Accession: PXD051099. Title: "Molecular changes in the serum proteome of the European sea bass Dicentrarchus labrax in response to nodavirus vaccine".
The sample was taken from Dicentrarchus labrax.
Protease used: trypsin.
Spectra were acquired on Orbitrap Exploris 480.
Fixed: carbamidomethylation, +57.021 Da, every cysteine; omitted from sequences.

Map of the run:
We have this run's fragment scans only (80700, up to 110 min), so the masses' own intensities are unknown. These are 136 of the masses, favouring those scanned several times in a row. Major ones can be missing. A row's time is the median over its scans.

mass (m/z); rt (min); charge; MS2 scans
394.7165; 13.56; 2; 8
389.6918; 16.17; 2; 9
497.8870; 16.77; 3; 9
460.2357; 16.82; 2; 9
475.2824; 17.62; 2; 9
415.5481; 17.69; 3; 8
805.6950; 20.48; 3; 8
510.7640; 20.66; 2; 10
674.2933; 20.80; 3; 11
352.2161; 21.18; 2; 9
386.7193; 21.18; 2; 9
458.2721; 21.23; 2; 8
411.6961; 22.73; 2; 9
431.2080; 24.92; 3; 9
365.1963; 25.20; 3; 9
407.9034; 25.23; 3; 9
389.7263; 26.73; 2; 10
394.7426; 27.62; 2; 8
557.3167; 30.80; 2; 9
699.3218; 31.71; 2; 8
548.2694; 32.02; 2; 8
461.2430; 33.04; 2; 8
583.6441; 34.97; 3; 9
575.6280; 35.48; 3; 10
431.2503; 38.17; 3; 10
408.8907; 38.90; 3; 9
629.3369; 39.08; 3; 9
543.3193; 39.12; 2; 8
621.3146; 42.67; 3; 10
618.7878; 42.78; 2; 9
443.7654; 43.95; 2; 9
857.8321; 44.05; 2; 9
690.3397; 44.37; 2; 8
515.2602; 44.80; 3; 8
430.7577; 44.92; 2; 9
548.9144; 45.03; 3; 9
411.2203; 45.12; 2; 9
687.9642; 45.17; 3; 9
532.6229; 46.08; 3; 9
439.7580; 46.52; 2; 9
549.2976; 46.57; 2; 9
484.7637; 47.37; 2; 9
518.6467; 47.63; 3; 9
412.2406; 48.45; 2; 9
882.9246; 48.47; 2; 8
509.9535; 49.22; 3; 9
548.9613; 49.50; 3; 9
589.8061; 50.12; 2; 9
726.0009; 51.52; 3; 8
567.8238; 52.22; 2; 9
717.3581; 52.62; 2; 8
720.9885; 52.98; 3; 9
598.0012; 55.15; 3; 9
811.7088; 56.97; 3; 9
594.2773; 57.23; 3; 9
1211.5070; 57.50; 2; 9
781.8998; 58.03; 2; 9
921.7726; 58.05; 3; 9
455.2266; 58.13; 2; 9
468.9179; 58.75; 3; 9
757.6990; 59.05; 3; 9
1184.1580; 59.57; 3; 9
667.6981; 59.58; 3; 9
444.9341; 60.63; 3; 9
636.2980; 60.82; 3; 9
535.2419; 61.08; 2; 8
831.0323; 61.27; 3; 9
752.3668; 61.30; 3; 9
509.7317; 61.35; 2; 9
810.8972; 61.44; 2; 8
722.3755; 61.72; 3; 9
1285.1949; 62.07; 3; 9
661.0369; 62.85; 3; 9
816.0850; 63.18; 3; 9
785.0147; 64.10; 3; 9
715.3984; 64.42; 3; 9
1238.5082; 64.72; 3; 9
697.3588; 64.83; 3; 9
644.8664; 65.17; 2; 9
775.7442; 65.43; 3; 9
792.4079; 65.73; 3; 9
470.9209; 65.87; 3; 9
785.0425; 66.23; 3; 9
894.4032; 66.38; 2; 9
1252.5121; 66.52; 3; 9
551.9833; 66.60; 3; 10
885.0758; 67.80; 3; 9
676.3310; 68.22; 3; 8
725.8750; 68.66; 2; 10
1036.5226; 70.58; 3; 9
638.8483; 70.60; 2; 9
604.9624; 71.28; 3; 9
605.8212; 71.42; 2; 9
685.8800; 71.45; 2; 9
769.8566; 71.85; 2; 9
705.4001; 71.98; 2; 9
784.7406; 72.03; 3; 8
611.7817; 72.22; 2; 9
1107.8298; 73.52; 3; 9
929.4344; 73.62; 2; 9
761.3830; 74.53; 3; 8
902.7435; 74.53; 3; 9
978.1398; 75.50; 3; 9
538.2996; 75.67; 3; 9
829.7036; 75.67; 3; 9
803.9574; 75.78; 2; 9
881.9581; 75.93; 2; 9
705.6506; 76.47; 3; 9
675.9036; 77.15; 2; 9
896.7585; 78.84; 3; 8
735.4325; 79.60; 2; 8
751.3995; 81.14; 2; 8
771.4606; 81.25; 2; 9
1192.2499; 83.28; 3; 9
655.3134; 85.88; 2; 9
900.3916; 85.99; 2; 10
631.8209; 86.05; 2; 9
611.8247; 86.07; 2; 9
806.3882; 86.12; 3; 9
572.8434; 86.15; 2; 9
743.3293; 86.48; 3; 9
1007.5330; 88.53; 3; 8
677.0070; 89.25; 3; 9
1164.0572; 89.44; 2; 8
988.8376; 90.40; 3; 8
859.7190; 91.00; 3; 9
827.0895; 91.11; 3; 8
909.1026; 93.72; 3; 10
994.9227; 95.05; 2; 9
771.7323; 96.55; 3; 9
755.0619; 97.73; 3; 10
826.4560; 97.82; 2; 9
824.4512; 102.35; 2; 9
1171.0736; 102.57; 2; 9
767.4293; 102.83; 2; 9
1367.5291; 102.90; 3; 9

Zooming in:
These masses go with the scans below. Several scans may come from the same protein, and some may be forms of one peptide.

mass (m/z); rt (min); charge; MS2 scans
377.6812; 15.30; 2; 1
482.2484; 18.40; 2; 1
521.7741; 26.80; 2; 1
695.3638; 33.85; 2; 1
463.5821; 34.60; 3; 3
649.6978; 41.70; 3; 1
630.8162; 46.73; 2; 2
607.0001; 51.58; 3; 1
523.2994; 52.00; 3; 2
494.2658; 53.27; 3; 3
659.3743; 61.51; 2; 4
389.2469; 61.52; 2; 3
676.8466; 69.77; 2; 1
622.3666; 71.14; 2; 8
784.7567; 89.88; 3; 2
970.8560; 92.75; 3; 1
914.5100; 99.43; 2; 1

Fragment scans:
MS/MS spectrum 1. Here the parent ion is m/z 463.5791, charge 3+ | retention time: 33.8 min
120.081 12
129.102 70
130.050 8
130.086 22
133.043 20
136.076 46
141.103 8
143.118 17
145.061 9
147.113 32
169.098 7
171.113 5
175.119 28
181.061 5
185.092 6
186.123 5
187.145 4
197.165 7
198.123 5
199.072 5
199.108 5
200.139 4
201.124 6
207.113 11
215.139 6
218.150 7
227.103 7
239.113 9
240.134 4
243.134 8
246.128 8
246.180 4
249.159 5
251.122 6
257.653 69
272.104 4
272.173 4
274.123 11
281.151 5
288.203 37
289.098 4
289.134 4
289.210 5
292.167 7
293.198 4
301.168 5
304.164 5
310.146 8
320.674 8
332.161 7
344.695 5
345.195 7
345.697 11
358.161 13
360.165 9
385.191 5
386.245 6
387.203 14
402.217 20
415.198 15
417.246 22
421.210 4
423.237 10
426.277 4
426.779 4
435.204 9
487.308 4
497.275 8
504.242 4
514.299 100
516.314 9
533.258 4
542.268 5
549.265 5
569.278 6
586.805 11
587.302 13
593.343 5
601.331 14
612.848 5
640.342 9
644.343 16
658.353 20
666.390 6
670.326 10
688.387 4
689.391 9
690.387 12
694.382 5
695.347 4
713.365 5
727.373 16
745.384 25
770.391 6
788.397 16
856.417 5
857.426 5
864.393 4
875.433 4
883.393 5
Labelled peaks: 175.119 [y1], 288.203 [y2], 417.246 [y3], 514.299 [y4], 257.653 [y4^2+], 601.331 [y5], 301.168 [y5^2+], 658.353 [y6], 745.384 [y7], 289.134 [b2], 402.217 [b3], 644.343 [b5], 788.397 [b7], 875.433 [b8], 497.275 [y4-NH3], 292.167 [y5-H2O^2+], 640.342 [y6-H2O], 320.674 [y6-H2O^2+], 727.373 [y7-H2O], 856.417 [y8-H2O], 272.104 [b2-NH3], 385.191 [b3-NH3], 713.365 [b6-H2O], 770.391 [b7-H2O], 857.426 [b8-H2O], 145.061 [int SG], 185.092 [int SP], 199.108 [int PE-CO], 215.139 [int LE-CO], 227.103 [int PE], 243.134 [int LE], 246.128 [int CL-CO], 274.123 [int CL], 133.043 [immonium C(cam)]
ID: KCLLESGSPELR [near certain]
Protein: Cholesteryl ester transfer protein (cetp, A0A8P4K1R6)

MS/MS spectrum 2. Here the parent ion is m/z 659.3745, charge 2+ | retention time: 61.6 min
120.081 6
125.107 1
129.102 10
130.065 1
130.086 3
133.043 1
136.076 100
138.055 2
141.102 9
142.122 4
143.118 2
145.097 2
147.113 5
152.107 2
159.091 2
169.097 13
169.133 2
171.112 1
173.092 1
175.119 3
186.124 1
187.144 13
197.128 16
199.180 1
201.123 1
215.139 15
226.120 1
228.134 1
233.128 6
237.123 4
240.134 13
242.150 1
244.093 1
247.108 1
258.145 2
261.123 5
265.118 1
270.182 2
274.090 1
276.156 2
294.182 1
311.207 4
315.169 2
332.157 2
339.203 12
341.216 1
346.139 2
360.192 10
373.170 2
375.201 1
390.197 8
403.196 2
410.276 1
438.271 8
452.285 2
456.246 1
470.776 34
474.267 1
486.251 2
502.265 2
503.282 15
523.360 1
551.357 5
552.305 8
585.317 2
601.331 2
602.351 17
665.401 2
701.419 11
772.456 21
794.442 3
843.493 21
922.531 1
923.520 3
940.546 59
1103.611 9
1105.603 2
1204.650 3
Labelled peaks: 147.113 [y1], 276.156 [y2], 390.197 [y3], 503.282 [y4], 602.351 [y5], 701.419 [y6], 772.456 [y7], 843.493 [y8], 940.546 [y9], 470.776 [y9^2+], 1103.611 [y10], 552.305 [y10^2+], 1204.650 [y11], 215.139 [b2], 129.102 [y1-H2O], 130.086 [y1-NH3], 258.145 [y2-H2O], 373.170 [y3-NH3], 486.251 [y4-NH3], 922.531 [y9-H2O], 923.520 [y9-NH3], 197.128 [b2-H2O], 360.192 [b3-H2O], 187.144 [a2], 141.102 [int PA-CO], 143.118 [int AV-CO], 169.097 [int PA], 171.112 [int AV], 228.134 [int LN], 233.128 [int YP-CO], 237.123 [int TY-CO], 240.134 [int PAA], 242.150 [int AAV], 244.093 [int NE], 247.108 [int TY-H2O], 261.123 [int YP], 265.118 [int TY], 270.182 [int AVV], 339.203 [int PAAV], 341.216 [int AAVV], 403.196 [int YPAA], 438.271 [int PAAVV], 456.246 [int VLNE], 551.357 [int PAAVVL], 136.076 [immonium Y]
ID: LTYPAAVVLNEK [near certain]
Protein: Cholesteryl ester transfer protein (cetp, A0A8P4K1R6)

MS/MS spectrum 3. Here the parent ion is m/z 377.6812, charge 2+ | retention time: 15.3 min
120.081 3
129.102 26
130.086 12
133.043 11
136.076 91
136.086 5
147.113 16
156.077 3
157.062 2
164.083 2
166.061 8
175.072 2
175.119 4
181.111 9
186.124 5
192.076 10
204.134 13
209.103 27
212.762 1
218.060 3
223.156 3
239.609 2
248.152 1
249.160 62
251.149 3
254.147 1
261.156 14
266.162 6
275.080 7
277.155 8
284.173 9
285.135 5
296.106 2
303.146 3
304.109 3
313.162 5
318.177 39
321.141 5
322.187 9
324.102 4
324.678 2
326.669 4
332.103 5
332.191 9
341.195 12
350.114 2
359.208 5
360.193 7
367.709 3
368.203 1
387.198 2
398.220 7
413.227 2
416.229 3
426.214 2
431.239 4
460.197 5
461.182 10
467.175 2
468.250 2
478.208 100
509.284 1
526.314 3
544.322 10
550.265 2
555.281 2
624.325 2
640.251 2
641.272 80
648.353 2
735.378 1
Labelled peaks: 147.113 [y1], 204.134 [y2], 261.156 [y3], 318.177 [y4], 478.208 [y5], 239.609 [y5^2+], 641.272 [y6], 321.141 [y6^2+], 277.155 [b2], 129.102 [y1-H2O], 130.086 [y1-NH3], 186.124 [y2-H2O], 461.182 [y5-NH3], 249.160 [a2], 218.060 [int CG], 275.080 [int CGG], 296.106 [int YC-CO], 324.102 [int YC], 332.103 [int CGGG], 133.043 [immonium C(cam)], 136.076 [immonium Y]
ID: LYCGGGK [near certain]
Protein: Cholesteryl ester transfer protein (cetp, A0A8P4K1R6)

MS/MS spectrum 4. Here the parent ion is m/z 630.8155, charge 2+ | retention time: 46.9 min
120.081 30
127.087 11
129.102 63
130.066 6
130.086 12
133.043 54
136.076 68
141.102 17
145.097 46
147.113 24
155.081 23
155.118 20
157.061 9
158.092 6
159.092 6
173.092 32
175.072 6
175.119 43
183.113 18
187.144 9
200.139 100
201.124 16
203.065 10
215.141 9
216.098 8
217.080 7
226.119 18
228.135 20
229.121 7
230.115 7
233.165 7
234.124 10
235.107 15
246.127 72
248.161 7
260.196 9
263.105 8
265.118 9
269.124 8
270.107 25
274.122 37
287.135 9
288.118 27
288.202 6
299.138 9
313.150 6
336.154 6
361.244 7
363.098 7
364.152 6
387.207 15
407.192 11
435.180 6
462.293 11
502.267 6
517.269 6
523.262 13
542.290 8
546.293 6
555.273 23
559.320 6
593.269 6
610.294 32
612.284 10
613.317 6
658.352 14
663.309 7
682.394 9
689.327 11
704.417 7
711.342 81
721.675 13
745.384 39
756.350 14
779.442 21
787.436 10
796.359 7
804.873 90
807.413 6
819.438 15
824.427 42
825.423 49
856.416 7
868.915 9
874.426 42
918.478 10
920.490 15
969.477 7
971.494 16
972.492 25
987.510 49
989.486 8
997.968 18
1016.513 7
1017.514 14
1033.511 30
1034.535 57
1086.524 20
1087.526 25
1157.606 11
Against scan 1, the neutral mass is about 128.10 Da lighter. The peaks in common include that scan's y1, y2, y6 and y7. Moved by the same mass: scan 1's b3 to 274.122 (b2 here).
Labelled peaks: 175.119 [y1], 288.202 [y2], 658.352 [y6], 745.384 [y7], 874.426 [y8], 987.510 [y9], 274.122 [b2], 387.207 [b3], 1086.524 [b10], 158.092 [y1-NH3], 856.416 [y8-H2O], 542.290 [y10-NH3^2+], 133.043 [a1], 246.127 [a2], 1087.526 [b10 iso1]
ID: CLLESGSPELR [near certain]
Protein: Cholesteryl ester transfer protein (cetp, A0A8P4K1R6)

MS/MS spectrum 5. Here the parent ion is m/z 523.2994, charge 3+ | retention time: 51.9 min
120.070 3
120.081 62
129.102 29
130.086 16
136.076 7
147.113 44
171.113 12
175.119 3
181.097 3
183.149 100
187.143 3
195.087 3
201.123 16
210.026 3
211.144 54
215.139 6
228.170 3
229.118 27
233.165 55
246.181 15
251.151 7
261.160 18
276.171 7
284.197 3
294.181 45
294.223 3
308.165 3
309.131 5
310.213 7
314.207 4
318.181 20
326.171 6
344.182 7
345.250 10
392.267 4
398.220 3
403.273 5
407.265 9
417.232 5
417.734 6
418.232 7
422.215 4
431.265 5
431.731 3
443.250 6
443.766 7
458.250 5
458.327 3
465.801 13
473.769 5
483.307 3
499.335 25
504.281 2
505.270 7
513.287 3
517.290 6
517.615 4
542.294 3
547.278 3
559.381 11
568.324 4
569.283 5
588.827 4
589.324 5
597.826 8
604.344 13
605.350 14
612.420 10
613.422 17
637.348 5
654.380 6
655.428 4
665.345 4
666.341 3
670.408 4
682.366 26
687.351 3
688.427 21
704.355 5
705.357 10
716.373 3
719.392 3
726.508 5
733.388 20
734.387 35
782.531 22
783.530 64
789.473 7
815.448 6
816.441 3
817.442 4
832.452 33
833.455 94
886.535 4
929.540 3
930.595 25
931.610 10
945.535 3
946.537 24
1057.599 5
Labelled peaks: 147.113 [y1], 246.181 [y2], 345.250 [y3], 559.381 [y5], 688.427 [y6], 789.473 [y7], 886.535 [y8], 443.766 [y8^2+], 1057.599 [y10], 597.826 [y11^2+], 261.160 [b2], 568.324 [b5], 682.366 [b6], 129.102 [y1-H2O], 130.086 [y1-NH3], 228.170 [y2-H2O], 670.408 [y6-H2O], 588.827 [y11-H2O^2+], 719.392 [y13-NH3^2+], 665.345 [b6-NH3], 431.731 [b8-H2O^2+], 233.165 [a2], 517.290 [p-H2O^3+], 309.131 [int HGN], 314.207 [int TIV], 326.171 [int ETI-H2O], 344.182 [int ETI], 398.220 [int FLH], 422.215 [int LHGN], 443.250 [int ETIV], 120.081 [immonium F], 589.324 [y11-H2O^2+ iso1]
ID: LFLHGNPTETIVVK [near certain]
Protein: Cholesteryl ester transfer protein (cetp, A0A8P4K1R6)
Apparently also in the isolation window: IFGLLPVRK (2+), giving 318.181 [b3], 431.265 [b4], 499.335 [y4], 612.420 [y5]

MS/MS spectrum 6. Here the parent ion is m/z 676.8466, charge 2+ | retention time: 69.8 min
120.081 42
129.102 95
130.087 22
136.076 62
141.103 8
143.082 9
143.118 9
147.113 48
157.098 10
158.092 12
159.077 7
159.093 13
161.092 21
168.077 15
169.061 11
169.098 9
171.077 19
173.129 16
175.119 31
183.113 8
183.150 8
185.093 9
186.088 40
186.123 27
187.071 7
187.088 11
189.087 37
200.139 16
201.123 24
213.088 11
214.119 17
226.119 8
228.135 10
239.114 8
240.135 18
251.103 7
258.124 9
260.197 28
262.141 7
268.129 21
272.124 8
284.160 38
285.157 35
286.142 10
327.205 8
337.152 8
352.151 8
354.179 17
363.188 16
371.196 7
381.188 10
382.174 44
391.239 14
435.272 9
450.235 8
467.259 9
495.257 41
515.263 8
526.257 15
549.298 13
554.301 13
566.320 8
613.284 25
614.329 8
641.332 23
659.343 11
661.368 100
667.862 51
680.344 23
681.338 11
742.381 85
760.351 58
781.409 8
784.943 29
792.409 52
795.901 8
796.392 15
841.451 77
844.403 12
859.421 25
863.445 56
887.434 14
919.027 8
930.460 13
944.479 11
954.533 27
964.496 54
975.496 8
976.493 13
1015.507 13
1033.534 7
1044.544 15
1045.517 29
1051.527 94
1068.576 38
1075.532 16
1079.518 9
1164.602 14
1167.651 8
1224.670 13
Labelled peaks: 175.119 [y1], 435.272 [y3], 661.368 [y5], 792.409 [y6], 863.445 [y7], 964.496 [y8], 1051.527 [y9], 1164.602 [y10], 189.087 [b2], 158.092 [y1-NH3], 171.077 [b2-H2O], 284.160 [b3-H2O], 371.196 [b4-H2O], 161.092 [a2], 120.081 [immonium F]
ID: TSLSTAMPEFIR [near certain]
Protein: Cholesteryl ester transfer protein (cetp, A0A8P4K1R6)
Apparently also in the isolation window: QGVNLVTSYMLK (2+), giving 147.113 [y1], 186.088 [b2], 260.197 [y2], 285.157 [b3], 391.239 [y3], 554.301 [y4], 641.332 [y5], 742.381 [y6], 841.451 [y7], 954.533 [y8], 1068.576 [y9], 1167.651 [y10], 1224.670 [y11]

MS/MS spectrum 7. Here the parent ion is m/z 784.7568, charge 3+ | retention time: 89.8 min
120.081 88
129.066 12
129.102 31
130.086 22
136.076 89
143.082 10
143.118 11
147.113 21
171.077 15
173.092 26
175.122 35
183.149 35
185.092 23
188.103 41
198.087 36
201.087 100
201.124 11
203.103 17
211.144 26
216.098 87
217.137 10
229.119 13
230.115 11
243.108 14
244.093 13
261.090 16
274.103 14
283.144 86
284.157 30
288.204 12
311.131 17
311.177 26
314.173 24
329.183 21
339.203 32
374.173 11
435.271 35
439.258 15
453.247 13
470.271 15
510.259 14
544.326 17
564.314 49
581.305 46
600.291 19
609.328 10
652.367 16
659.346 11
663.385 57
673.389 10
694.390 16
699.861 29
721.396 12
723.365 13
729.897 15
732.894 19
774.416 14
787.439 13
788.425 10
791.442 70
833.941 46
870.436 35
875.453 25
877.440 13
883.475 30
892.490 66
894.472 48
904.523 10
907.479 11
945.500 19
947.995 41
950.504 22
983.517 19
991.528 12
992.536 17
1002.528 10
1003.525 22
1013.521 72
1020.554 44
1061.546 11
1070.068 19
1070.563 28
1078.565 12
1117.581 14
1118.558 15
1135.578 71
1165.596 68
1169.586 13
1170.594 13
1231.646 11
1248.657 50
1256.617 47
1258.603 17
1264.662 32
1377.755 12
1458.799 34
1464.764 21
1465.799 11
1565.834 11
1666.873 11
Labelled peaks: 175.122 [y1], 288.204 [y2], 435.271 [y3], 564.314 [y4], 663.385 [y5], 791.442 [y6], 892.490 [y7], 1020.554 [y8], 1135.578 [y9], 1248.657 [y10], 1458.799 [y12], 729.897 [y12^2+], 201.087 [b2], 314.173 [b3], 652.367 [b6], 894.472 [b8], 991.528 [b9], 774.416 [y6-NH3], 875.453 [y7-NH3], 1002.528 [y8-H2O], 1003.525 [y8-NH3], 1117.581 [y9-H2O], 1118.558 [y9-NH3], 1231.646 [y10-NH3], 721.396 [y12-NH3^2+], 877.440 [b8-NH3], 173.092 [a2], 339.203 [int PLQ], 439.258 [int PLLD], 453.247 [int PLQN], 581.305 [int PLQNQ], 120.081 [immonium F]
ID: AELPLQNQPLLDQTQVEFIR [near certain]
Protein: Cholesteryl ester transfer protein (cetp, A0A8P4K1R6)
Apparently also in the isolation window: NTIMEVTTSLVSQYKDQLQR (3+), giving 216.098 [b2], 329.183 [b3], 659.346 [y5], 787.439 [y6], 950.504 [y7], 1078.565 [y8], 1165.596 [y9], 1264.662 [y10], 1377.755 [y11], 1565.834 [y13], 1666.873 [y14]

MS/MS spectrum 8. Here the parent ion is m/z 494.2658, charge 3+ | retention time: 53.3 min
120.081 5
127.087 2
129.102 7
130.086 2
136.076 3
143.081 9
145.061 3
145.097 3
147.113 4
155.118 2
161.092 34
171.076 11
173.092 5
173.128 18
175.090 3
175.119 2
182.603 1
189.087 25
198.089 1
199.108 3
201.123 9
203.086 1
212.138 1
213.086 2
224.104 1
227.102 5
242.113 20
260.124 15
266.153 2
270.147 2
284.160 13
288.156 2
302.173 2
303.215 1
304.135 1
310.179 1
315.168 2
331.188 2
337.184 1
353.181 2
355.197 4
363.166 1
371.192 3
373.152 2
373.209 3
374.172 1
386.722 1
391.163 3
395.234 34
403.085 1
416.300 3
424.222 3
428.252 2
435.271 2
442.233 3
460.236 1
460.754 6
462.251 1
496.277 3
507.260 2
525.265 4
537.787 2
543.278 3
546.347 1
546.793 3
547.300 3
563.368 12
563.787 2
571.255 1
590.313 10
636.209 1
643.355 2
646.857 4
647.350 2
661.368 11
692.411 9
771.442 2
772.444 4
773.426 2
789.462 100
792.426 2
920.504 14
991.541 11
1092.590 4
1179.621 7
Compared with scan 6, the neutral mass is about 128.10 Da heavier. Shared peaks include scan 6's b2. Shifted by that mass: that scan's y1 to 303.215 (y2 here), y3 to 563.368 (y4 here), y5 to 789.462 (y6 here), y6 to 920.504 (y7 here), y7 to 991.541 (y8 here).
Labelled peaks: 147.113 [y1], 303.215 [y2], 416.300 [y3], 563.368 [y4], 692.411 [y5], 789.462 [y6], 395.234 [y6^2+], 920.504 [y7], 460.754 [y7^2+], 991.541 [y8], 496.277 [y8^2+], 1092.590 [y9], 546.793 [y9^2+], 1179.621 [y10], 590.313 [y10^2+], 646.857 [y11^2+], 189.087 [b2], 302.173 [b3], 129.102 [y1-H2O], 130.086 [y1-NH3], 546.347 [y4-NH3], 772.444 [y6-NH3], 386.722 [y6-NH3^2+], 537.787 [y9-H2O^2+], 171.076 [b2-H2O], 284.160 [b3-H2O], 371.192 [b4-H2O], 543.278 [b6-H2O], 161.092 [a2], 145.097 [int TA-CO], 173.092 [int TA], 173.128 [int SL-CO], 175.090 [int AM-CO], 199.108 [int PE-CO], 201.123 [int SL], 203.086 [int AM], 227.102 [int PE], 242.113 [int STA-H2O], 260.124 [int STA], 270.147 [int SLS-H2O], 288.156 [int SLS], 304.135 [int TAM], 373.209 [int LSTA], 374.172 [int PEF], 391.163 [int STAM], 643.355 [int PEFIR], 120.081 [immonium F], 547.300 [y9^2+ iso1]
ID: TSLSTAMPEFIRK [near certain]
Protein: Cholesteryl ester transfer protein (cetp, A0A8P4K1R6)

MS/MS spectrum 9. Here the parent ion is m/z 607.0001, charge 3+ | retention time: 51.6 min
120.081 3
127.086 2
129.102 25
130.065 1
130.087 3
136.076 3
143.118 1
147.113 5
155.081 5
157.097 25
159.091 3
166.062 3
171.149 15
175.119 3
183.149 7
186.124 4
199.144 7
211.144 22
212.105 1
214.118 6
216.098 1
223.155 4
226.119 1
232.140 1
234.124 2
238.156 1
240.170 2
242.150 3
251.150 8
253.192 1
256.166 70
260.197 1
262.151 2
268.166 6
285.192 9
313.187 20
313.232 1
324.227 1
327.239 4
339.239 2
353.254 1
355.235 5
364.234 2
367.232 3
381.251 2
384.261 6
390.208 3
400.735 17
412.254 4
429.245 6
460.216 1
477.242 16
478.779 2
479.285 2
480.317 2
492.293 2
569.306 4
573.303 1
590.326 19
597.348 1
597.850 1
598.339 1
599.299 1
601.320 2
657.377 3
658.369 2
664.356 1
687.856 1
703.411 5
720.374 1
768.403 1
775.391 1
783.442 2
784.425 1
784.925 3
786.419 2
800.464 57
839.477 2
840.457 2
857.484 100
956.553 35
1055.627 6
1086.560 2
Labelled peaks: 147.113 [y1], 260.197 [y2], 657.377 [y5], 786.419 [y6], 1086.560 [y9], 664.356 [y11^2+], 784.925 [y13^2+], 569.306 [y14^3+], 251.150 [b2], 364.234 [b3], 492.293 [b4], 129.102 [y1-H2O], 130.087 [y1-NH3], 429.245 [y3-NH3], 768.403 [y6-H2O], 599.299 [y10-NH3^2+], 573.303 [b10-NH3^2+], 223.155 [a2], 601.320 [p-NH3^3+], 159.091 [immonium W]
ID: LHLQLQGDKEPNWLK [very likely]
Protein: Cholesteryl ester transfer protein (cetp, A0A8P4K1R6)
Apparently also in the isolation window: GVVVGPILSQSR (2+), giving 157.097 [b2], 175.119 [y1], 256.166 [b3], 262.151 [y2], 355.235 [b4], 390.208 [y3], 412.254 [b5], 477.242 [y4], 590.326 [y5], 703.411 [y6], 800.464 [y7], 857.484 [y8], 956.553 [y9], 1055.627 [y10]

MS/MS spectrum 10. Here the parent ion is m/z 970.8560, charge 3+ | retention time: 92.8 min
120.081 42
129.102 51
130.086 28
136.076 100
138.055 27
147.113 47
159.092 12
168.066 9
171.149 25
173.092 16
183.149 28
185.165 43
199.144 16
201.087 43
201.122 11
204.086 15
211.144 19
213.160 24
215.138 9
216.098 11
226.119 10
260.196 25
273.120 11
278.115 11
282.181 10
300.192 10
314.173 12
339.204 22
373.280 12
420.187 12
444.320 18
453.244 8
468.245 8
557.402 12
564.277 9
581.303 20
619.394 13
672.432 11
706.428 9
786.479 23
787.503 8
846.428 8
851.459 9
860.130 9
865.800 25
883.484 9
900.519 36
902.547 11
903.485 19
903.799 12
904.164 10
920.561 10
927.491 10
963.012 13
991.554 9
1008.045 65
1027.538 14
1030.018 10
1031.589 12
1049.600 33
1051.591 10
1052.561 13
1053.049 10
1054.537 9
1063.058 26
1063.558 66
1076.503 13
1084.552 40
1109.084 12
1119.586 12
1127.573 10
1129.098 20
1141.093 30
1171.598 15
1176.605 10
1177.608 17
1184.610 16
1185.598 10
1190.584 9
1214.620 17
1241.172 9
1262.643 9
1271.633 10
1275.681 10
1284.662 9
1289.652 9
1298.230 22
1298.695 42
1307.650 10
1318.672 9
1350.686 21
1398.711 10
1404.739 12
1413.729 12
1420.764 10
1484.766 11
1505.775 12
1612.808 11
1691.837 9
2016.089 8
Labelled peaks: 147.113 [y1], 991.554 [y8], 1691.837 [y14], 846.428 [y14^2+], 1008.045 [y17^2+], 1129.098 [y19^2+], 865.800 [y22^3+], 903.485 [y23^3+], 201.087 [b2], 314.173 [b3], 129.102 [y1-H2O], 130.086 [y1-NH3], 1063.058 [y18-H2O^2+], 1063.558 [y18-NH3^2+], 1184.610 [y20-NH3^2+], 1241.172 [y21-NH3^2+], 173.092 [a2], 339.204 [int PLQ], 453.244 [int PLQN], 581.303 [int PLQNQ], 120.081 [immonium F]
ID: AELPLQNQPLLDQTQVEFIREAVEK selected as M+2 [likely]
Protein: Cholesteryl ester transfer protein (cetp, A0A8P4K1R6), if the peptide is right

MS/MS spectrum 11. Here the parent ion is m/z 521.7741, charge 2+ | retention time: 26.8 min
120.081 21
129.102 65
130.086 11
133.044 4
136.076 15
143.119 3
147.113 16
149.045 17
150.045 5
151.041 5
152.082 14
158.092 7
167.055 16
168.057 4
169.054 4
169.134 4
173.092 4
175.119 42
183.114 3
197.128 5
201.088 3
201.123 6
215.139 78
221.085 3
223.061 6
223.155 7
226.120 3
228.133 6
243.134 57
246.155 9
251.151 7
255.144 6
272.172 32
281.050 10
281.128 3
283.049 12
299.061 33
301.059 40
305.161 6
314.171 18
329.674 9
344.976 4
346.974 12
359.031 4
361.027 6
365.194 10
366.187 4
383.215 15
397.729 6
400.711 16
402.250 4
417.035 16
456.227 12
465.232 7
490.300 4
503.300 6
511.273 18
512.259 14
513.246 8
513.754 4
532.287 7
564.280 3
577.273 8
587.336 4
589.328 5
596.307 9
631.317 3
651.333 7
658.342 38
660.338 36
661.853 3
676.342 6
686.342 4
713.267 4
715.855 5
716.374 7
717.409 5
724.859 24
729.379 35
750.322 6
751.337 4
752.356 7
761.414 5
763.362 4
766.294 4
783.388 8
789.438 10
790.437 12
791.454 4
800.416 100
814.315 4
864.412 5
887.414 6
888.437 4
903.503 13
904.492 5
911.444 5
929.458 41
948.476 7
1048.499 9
Labelled peaks: 175.119 [y1], 246.155 [y2], 383.215 [y3], 511.273 [y4], 658.342 [y5], 329.674 [y5^2+], 729.379 [y6], 365.194 [y6^2+], 800.416 [y7], 400.711 [y7^2+], 929.458 [y8], 465.232 [y8^2+], 243.134 [b2], 314.171 [b3], 660.338 [b6], 158.092 [y1-NH3], 366.187 [y3-NH3], 783.388 [y7-NH3], 911.444 [y8-H2O], 456.227 [y8-H2O^2+], 215.139 [a2], 173.092 [int EA-CO], 201.088 [int EA], 120.081 [immonium F]
ID: IEAAFQHAR [near certain]
Protein: Cholesteryl ester transfer protein (cetp, A0A8P4K1R6)

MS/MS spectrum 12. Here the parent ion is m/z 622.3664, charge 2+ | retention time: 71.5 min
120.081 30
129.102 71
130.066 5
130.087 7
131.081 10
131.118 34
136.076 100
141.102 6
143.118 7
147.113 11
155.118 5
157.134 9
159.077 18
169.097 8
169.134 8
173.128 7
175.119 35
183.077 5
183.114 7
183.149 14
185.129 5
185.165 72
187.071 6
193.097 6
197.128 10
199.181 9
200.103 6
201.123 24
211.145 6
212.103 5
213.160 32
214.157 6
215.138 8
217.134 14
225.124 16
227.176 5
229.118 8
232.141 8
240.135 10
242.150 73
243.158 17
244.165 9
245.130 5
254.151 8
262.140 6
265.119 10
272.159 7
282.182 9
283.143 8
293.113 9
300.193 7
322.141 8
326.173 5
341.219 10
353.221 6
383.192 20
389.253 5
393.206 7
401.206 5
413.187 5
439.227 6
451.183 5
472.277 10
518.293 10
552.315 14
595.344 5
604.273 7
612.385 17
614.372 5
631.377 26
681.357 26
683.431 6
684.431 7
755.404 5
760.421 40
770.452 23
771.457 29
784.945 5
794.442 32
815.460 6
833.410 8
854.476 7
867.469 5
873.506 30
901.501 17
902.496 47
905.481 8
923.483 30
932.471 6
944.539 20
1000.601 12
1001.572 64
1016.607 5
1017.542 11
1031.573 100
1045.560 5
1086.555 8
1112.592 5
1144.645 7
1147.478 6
Labelled peaks: 175.119 [y1], 389.253 [y3], 518.293 [y4], 631.377 [y5], 760.421 [y6], 873.506 [y7], 944.539 [y8], 1031.573 [y9], 213.160 [b2], 300.193 [b3], 282.182 [b3-H2O], 353.221 [b4-H2O], 595.344 [b6-H2O], 185.165 [a2], 254.151 [int LSA-H2O], 272.159 [int LSA], 401.206 [int SALE]
ID: VLSALEIEITR [near certain]
Protein: Cholesteryl ester transfer protein (cetp, A0A8P4K1R6)

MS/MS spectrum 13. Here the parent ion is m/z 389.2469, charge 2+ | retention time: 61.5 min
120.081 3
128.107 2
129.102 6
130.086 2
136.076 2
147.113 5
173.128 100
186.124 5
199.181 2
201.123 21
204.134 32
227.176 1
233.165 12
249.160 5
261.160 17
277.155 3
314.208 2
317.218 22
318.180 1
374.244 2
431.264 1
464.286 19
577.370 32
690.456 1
Labelled peaks: 147.113 [y1], 204.134 [y2], 317.218 [y3], 464.286 [y4], 577.370 [y5], 690.456 [y6], 201.123 [b2], 314.208 [b3], 129.102 [y1-H2O], 130.086 [y1-NH3], 186.124 [y2-H2O], 173.128 [a2], 199.181 [int LL-CO], 227.176 [int LL], 233.165 [int LF-CO], 261.160 [int LF], 318.180 [int FIG], 374.244 [int LLF], 431.264 [int LFIG], 120.081 [immonium F]
ID: SLLFIGK [very likely]
Protein: Cholesteryl ester transfer protein (cetp, A0A8P4K1R6)

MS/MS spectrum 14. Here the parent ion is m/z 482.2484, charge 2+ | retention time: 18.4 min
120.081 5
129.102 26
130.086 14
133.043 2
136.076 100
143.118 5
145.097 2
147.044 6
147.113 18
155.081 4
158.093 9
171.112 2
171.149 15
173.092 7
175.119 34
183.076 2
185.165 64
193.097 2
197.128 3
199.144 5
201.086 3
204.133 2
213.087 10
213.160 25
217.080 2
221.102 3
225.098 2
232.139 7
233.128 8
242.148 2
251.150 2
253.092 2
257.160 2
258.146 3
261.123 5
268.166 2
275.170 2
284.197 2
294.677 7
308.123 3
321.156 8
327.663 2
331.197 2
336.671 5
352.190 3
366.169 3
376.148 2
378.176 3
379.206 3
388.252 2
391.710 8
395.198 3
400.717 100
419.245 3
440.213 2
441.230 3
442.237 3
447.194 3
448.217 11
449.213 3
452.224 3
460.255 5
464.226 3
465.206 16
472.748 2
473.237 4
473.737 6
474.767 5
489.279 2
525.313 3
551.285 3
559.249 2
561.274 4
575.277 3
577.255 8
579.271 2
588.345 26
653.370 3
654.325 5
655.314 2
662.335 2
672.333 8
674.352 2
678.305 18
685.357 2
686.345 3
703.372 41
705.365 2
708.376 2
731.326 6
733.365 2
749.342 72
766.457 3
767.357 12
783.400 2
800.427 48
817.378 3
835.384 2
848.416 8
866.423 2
Labelled peaks: 147.113 [y1], 489.279 [y4], 588.345 [y5], 294.677 [y5^2+], 703.372 [y6], 352.190 [y6^2+], 800.427 [y7], 400.717 [y7^2+], 261.123 [b2], 376.148 [b3], 817.378 [b7], 129.102 [y1-H2O], 130.086 [y1-NH3], 258.146 [y2-H2O], 685.357 [y6-H2O], 686.345 [y6-NH3], 783.400 [y7-NH3], 391.710 [y7-H2O^2+], 233.128 [a2], 473.737 [p-NH3^2+], 213.087 [int PD], 654.325 [int PDVRGE], 136.076 [immonium Y]
ID: YPDVRGEK [very likely]
Protein: Cholesteryl ester transfer protein (cetp, A0A8P4K1R6)
Apparently also in the isolation window: LVATESEGR (2+), giving 175.119 [y1], 213.160 [b2], 232.139 [y2], 284.197 [b3], 448.217 [y4], 577.255 [y5], 678.305 [y6], 749.342 [y7], 848.416 [y8]

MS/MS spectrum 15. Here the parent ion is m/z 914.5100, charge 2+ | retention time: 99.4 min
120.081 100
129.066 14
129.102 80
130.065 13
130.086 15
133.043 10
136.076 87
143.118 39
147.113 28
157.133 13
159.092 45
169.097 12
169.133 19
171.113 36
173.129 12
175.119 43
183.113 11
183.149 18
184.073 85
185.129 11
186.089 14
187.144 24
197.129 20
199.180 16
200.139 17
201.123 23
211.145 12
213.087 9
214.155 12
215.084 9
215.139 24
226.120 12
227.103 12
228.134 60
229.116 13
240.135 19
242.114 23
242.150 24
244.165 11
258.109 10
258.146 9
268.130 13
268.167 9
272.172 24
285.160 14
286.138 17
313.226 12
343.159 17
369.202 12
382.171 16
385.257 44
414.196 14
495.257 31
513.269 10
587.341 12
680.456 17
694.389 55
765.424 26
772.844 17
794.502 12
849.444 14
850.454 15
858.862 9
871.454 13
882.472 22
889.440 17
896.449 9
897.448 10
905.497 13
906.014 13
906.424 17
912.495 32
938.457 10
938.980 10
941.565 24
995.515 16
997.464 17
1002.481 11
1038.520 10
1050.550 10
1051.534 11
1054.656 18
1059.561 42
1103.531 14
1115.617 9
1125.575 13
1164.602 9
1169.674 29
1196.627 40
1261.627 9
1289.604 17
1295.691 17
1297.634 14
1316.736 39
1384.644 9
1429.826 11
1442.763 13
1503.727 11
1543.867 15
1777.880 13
Labelled peaks: 175.119 [y1], 272.172 [y2], 385.257 [y3], 680.456 [y6], 794.502 [y7], 941.565 [y8], 1054.656 [y9], 1169.674 [y10], 1316.736 [y11], 1429.826 [y12], 1543.867 [y13], 186.089 [b2], 285.160 [b3], 268.130 [b3-NH3], 382.171 [b4-NH3], 495.257 [b5-NH3], 905.497 [p-H2O^2+], 906.014 [p-NH3^2+], 120.081 [immonium F]
ID: QGVNLFDIFNPVVLPR [near certain]
Protein: Cholesteryl ester transfer protein (cetp, A0A8P4K1R6)

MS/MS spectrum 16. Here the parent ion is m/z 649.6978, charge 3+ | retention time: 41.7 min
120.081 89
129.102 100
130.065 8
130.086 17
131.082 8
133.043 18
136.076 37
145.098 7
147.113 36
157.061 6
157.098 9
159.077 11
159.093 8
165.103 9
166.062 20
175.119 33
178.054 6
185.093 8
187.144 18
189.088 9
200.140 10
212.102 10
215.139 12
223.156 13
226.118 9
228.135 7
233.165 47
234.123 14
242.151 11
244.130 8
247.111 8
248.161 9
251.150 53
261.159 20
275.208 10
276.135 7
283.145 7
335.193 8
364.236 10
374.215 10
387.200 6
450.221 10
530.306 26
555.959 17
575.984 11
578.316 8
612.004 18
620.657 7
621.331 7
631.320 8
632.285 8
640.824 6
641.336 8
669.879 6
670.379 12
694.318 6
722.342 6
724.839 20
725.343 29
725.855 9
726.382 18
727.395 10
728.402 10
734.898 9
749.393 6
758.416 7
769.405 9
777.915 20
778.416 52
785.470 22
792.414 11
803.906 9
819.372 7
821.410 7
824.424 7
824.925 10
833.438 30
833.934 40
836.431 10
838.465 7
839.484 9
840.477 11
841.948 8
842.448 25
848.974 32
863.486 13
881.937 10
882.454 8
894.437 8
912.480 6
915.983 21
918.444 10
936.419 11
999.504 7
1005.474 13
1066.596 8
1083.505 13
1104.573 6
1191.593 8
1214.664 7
Compared with scan 9, the neutral mass is about 128.09 Da heavier. The peaks in common include that scan's b2, b3 and y1. Shifted by that mass, divided by the ion's charge: scan 9's y5 to 785.470 (y6 here), y9 to 1214.664 (y10 here), y11^2+ to 728.402 (y12^2+ here), y13^2+ to 848.974 (y14^2+ here), y14^3+ to 612.004 (y15^3+ here).
Labelled peaks: 147.113 [y1], 275.208 [y2], 785.470 [y6], 1214.664 [y10], 728.402 [y12^2+], 848.974 [y14^2+], 612.004 [y15^3+], 251.150 [b2], 364.236 [b3], 129.102 [y1-H2O], 130.086 [y1-NH3], 621.331 [b11-H2O^2+], 223.156 [a2], 159.093 [immonium W]
ID: LHLQLQGDKEPNWLKK [very likely]
Protein: Cholesteryl ester transfer protein (cetp, A0A8P4K1R6)

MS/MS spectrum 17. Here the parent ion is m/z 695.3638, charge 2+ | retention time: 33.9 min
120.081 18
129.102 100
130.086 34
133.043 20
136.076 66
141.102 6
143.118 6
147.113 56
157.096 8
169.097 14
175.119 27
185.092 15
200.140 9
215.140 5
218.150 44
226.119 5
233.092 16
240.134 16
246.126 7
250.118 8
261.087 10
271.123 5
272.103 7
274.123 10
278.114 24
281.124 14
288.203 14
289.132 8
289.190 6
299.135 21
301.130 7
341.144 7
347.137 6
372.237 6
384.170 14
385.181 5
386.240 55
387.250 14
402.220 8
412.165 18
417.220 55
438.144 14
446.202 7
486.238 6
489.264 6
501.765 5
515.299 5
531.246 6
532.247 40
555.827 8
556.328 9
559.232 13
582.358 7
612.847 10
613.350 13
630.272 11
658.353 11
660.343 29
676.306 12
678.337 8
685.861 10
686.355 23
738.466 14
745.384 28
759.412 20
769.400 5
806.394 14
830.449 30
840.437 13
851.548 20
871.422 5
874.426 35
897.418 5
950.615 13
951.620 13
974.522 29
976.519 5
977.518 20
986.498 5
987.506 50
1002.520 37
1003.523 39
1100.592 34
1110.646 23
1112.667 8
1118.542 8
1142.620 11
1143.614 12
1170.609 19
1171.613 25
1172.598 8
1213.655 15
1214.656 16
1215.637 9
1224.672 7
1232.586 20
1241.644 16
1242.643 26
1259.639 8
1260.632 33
Labelled peaks: 175.119 [y1], 288.203 [y2], 658.353 [y6], 745.384 [y7], 874.426 [y8], 987.506 [y9], 1100.592 [y10], 1260.632 [y11], 289.132 [b2], 402.220 [b3], 515.299 [b4], 271.123 [b2-H2O], 272.103 [b2-NH3], 685.861 [p-H2O^2+], 686.355 [p-NH3^2+], 133.043 [immonium C(cam)]
ID: KCLLESGSPELR selected as M+1 [near certain]
Protein: Cholesteryl ester transfer protein (cetp, A0A8P4K1R6)

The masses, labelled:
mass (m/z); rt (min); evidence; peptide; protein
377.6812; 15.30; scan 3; LYCGGGK; cetp
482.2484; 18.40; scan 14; YPDVRGEK; cetp
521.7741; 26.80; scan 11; IEAAFQHAR; cetp
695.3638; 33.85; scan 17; KCLLESGSPELR selected as M+1; cetp
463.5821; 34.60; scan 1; KCLLESGSPELR; cetp
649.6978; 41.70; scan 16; LHLQLQGDKEPNWLKK; cetp
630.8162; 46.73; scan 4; CLLESGSPELR; cetp
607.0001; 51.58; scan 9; LHLQLQGDKEPNWLK; cetp
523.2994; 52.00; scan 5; LFLHGNPTETIVVK; cetp
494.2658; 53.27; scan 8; TSLSTAMPEFIRK; cetp
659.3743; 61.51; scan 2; LTYPAAVVLNEK; cetp
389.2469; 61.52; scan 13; SLLFIGK; cetp
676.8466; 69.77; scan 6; TSLSTAMPEFIR; cetp
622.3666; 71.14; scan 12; VLSALEIEITR; cetp
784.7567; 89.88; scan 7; AELPLQNQPLLDQTQVEFIR; cetp
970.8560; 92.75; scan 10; AELPLQNQPLLDQTQVEFIREAVEK selected as M+2 (uncertain); cetp, if the peptide is right
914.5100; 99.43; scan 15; QGVNLFDIFNPVVLPR; cetp

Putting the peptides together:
- Scans 1, 2, 3, 4, 5, 6, 7, 8, 9, 11, 12, 13, 14, 15, 16 and 17: 15 peptides of Cholesteryl ester transfer protein (cetp, A0A8P4K1R6). These scans cover residues 42-53, 58-81, 181-187, 202-217, 350-373, 428-461, 472-482 and 487-502 of its 528 residues. Scan 10 may belong here too.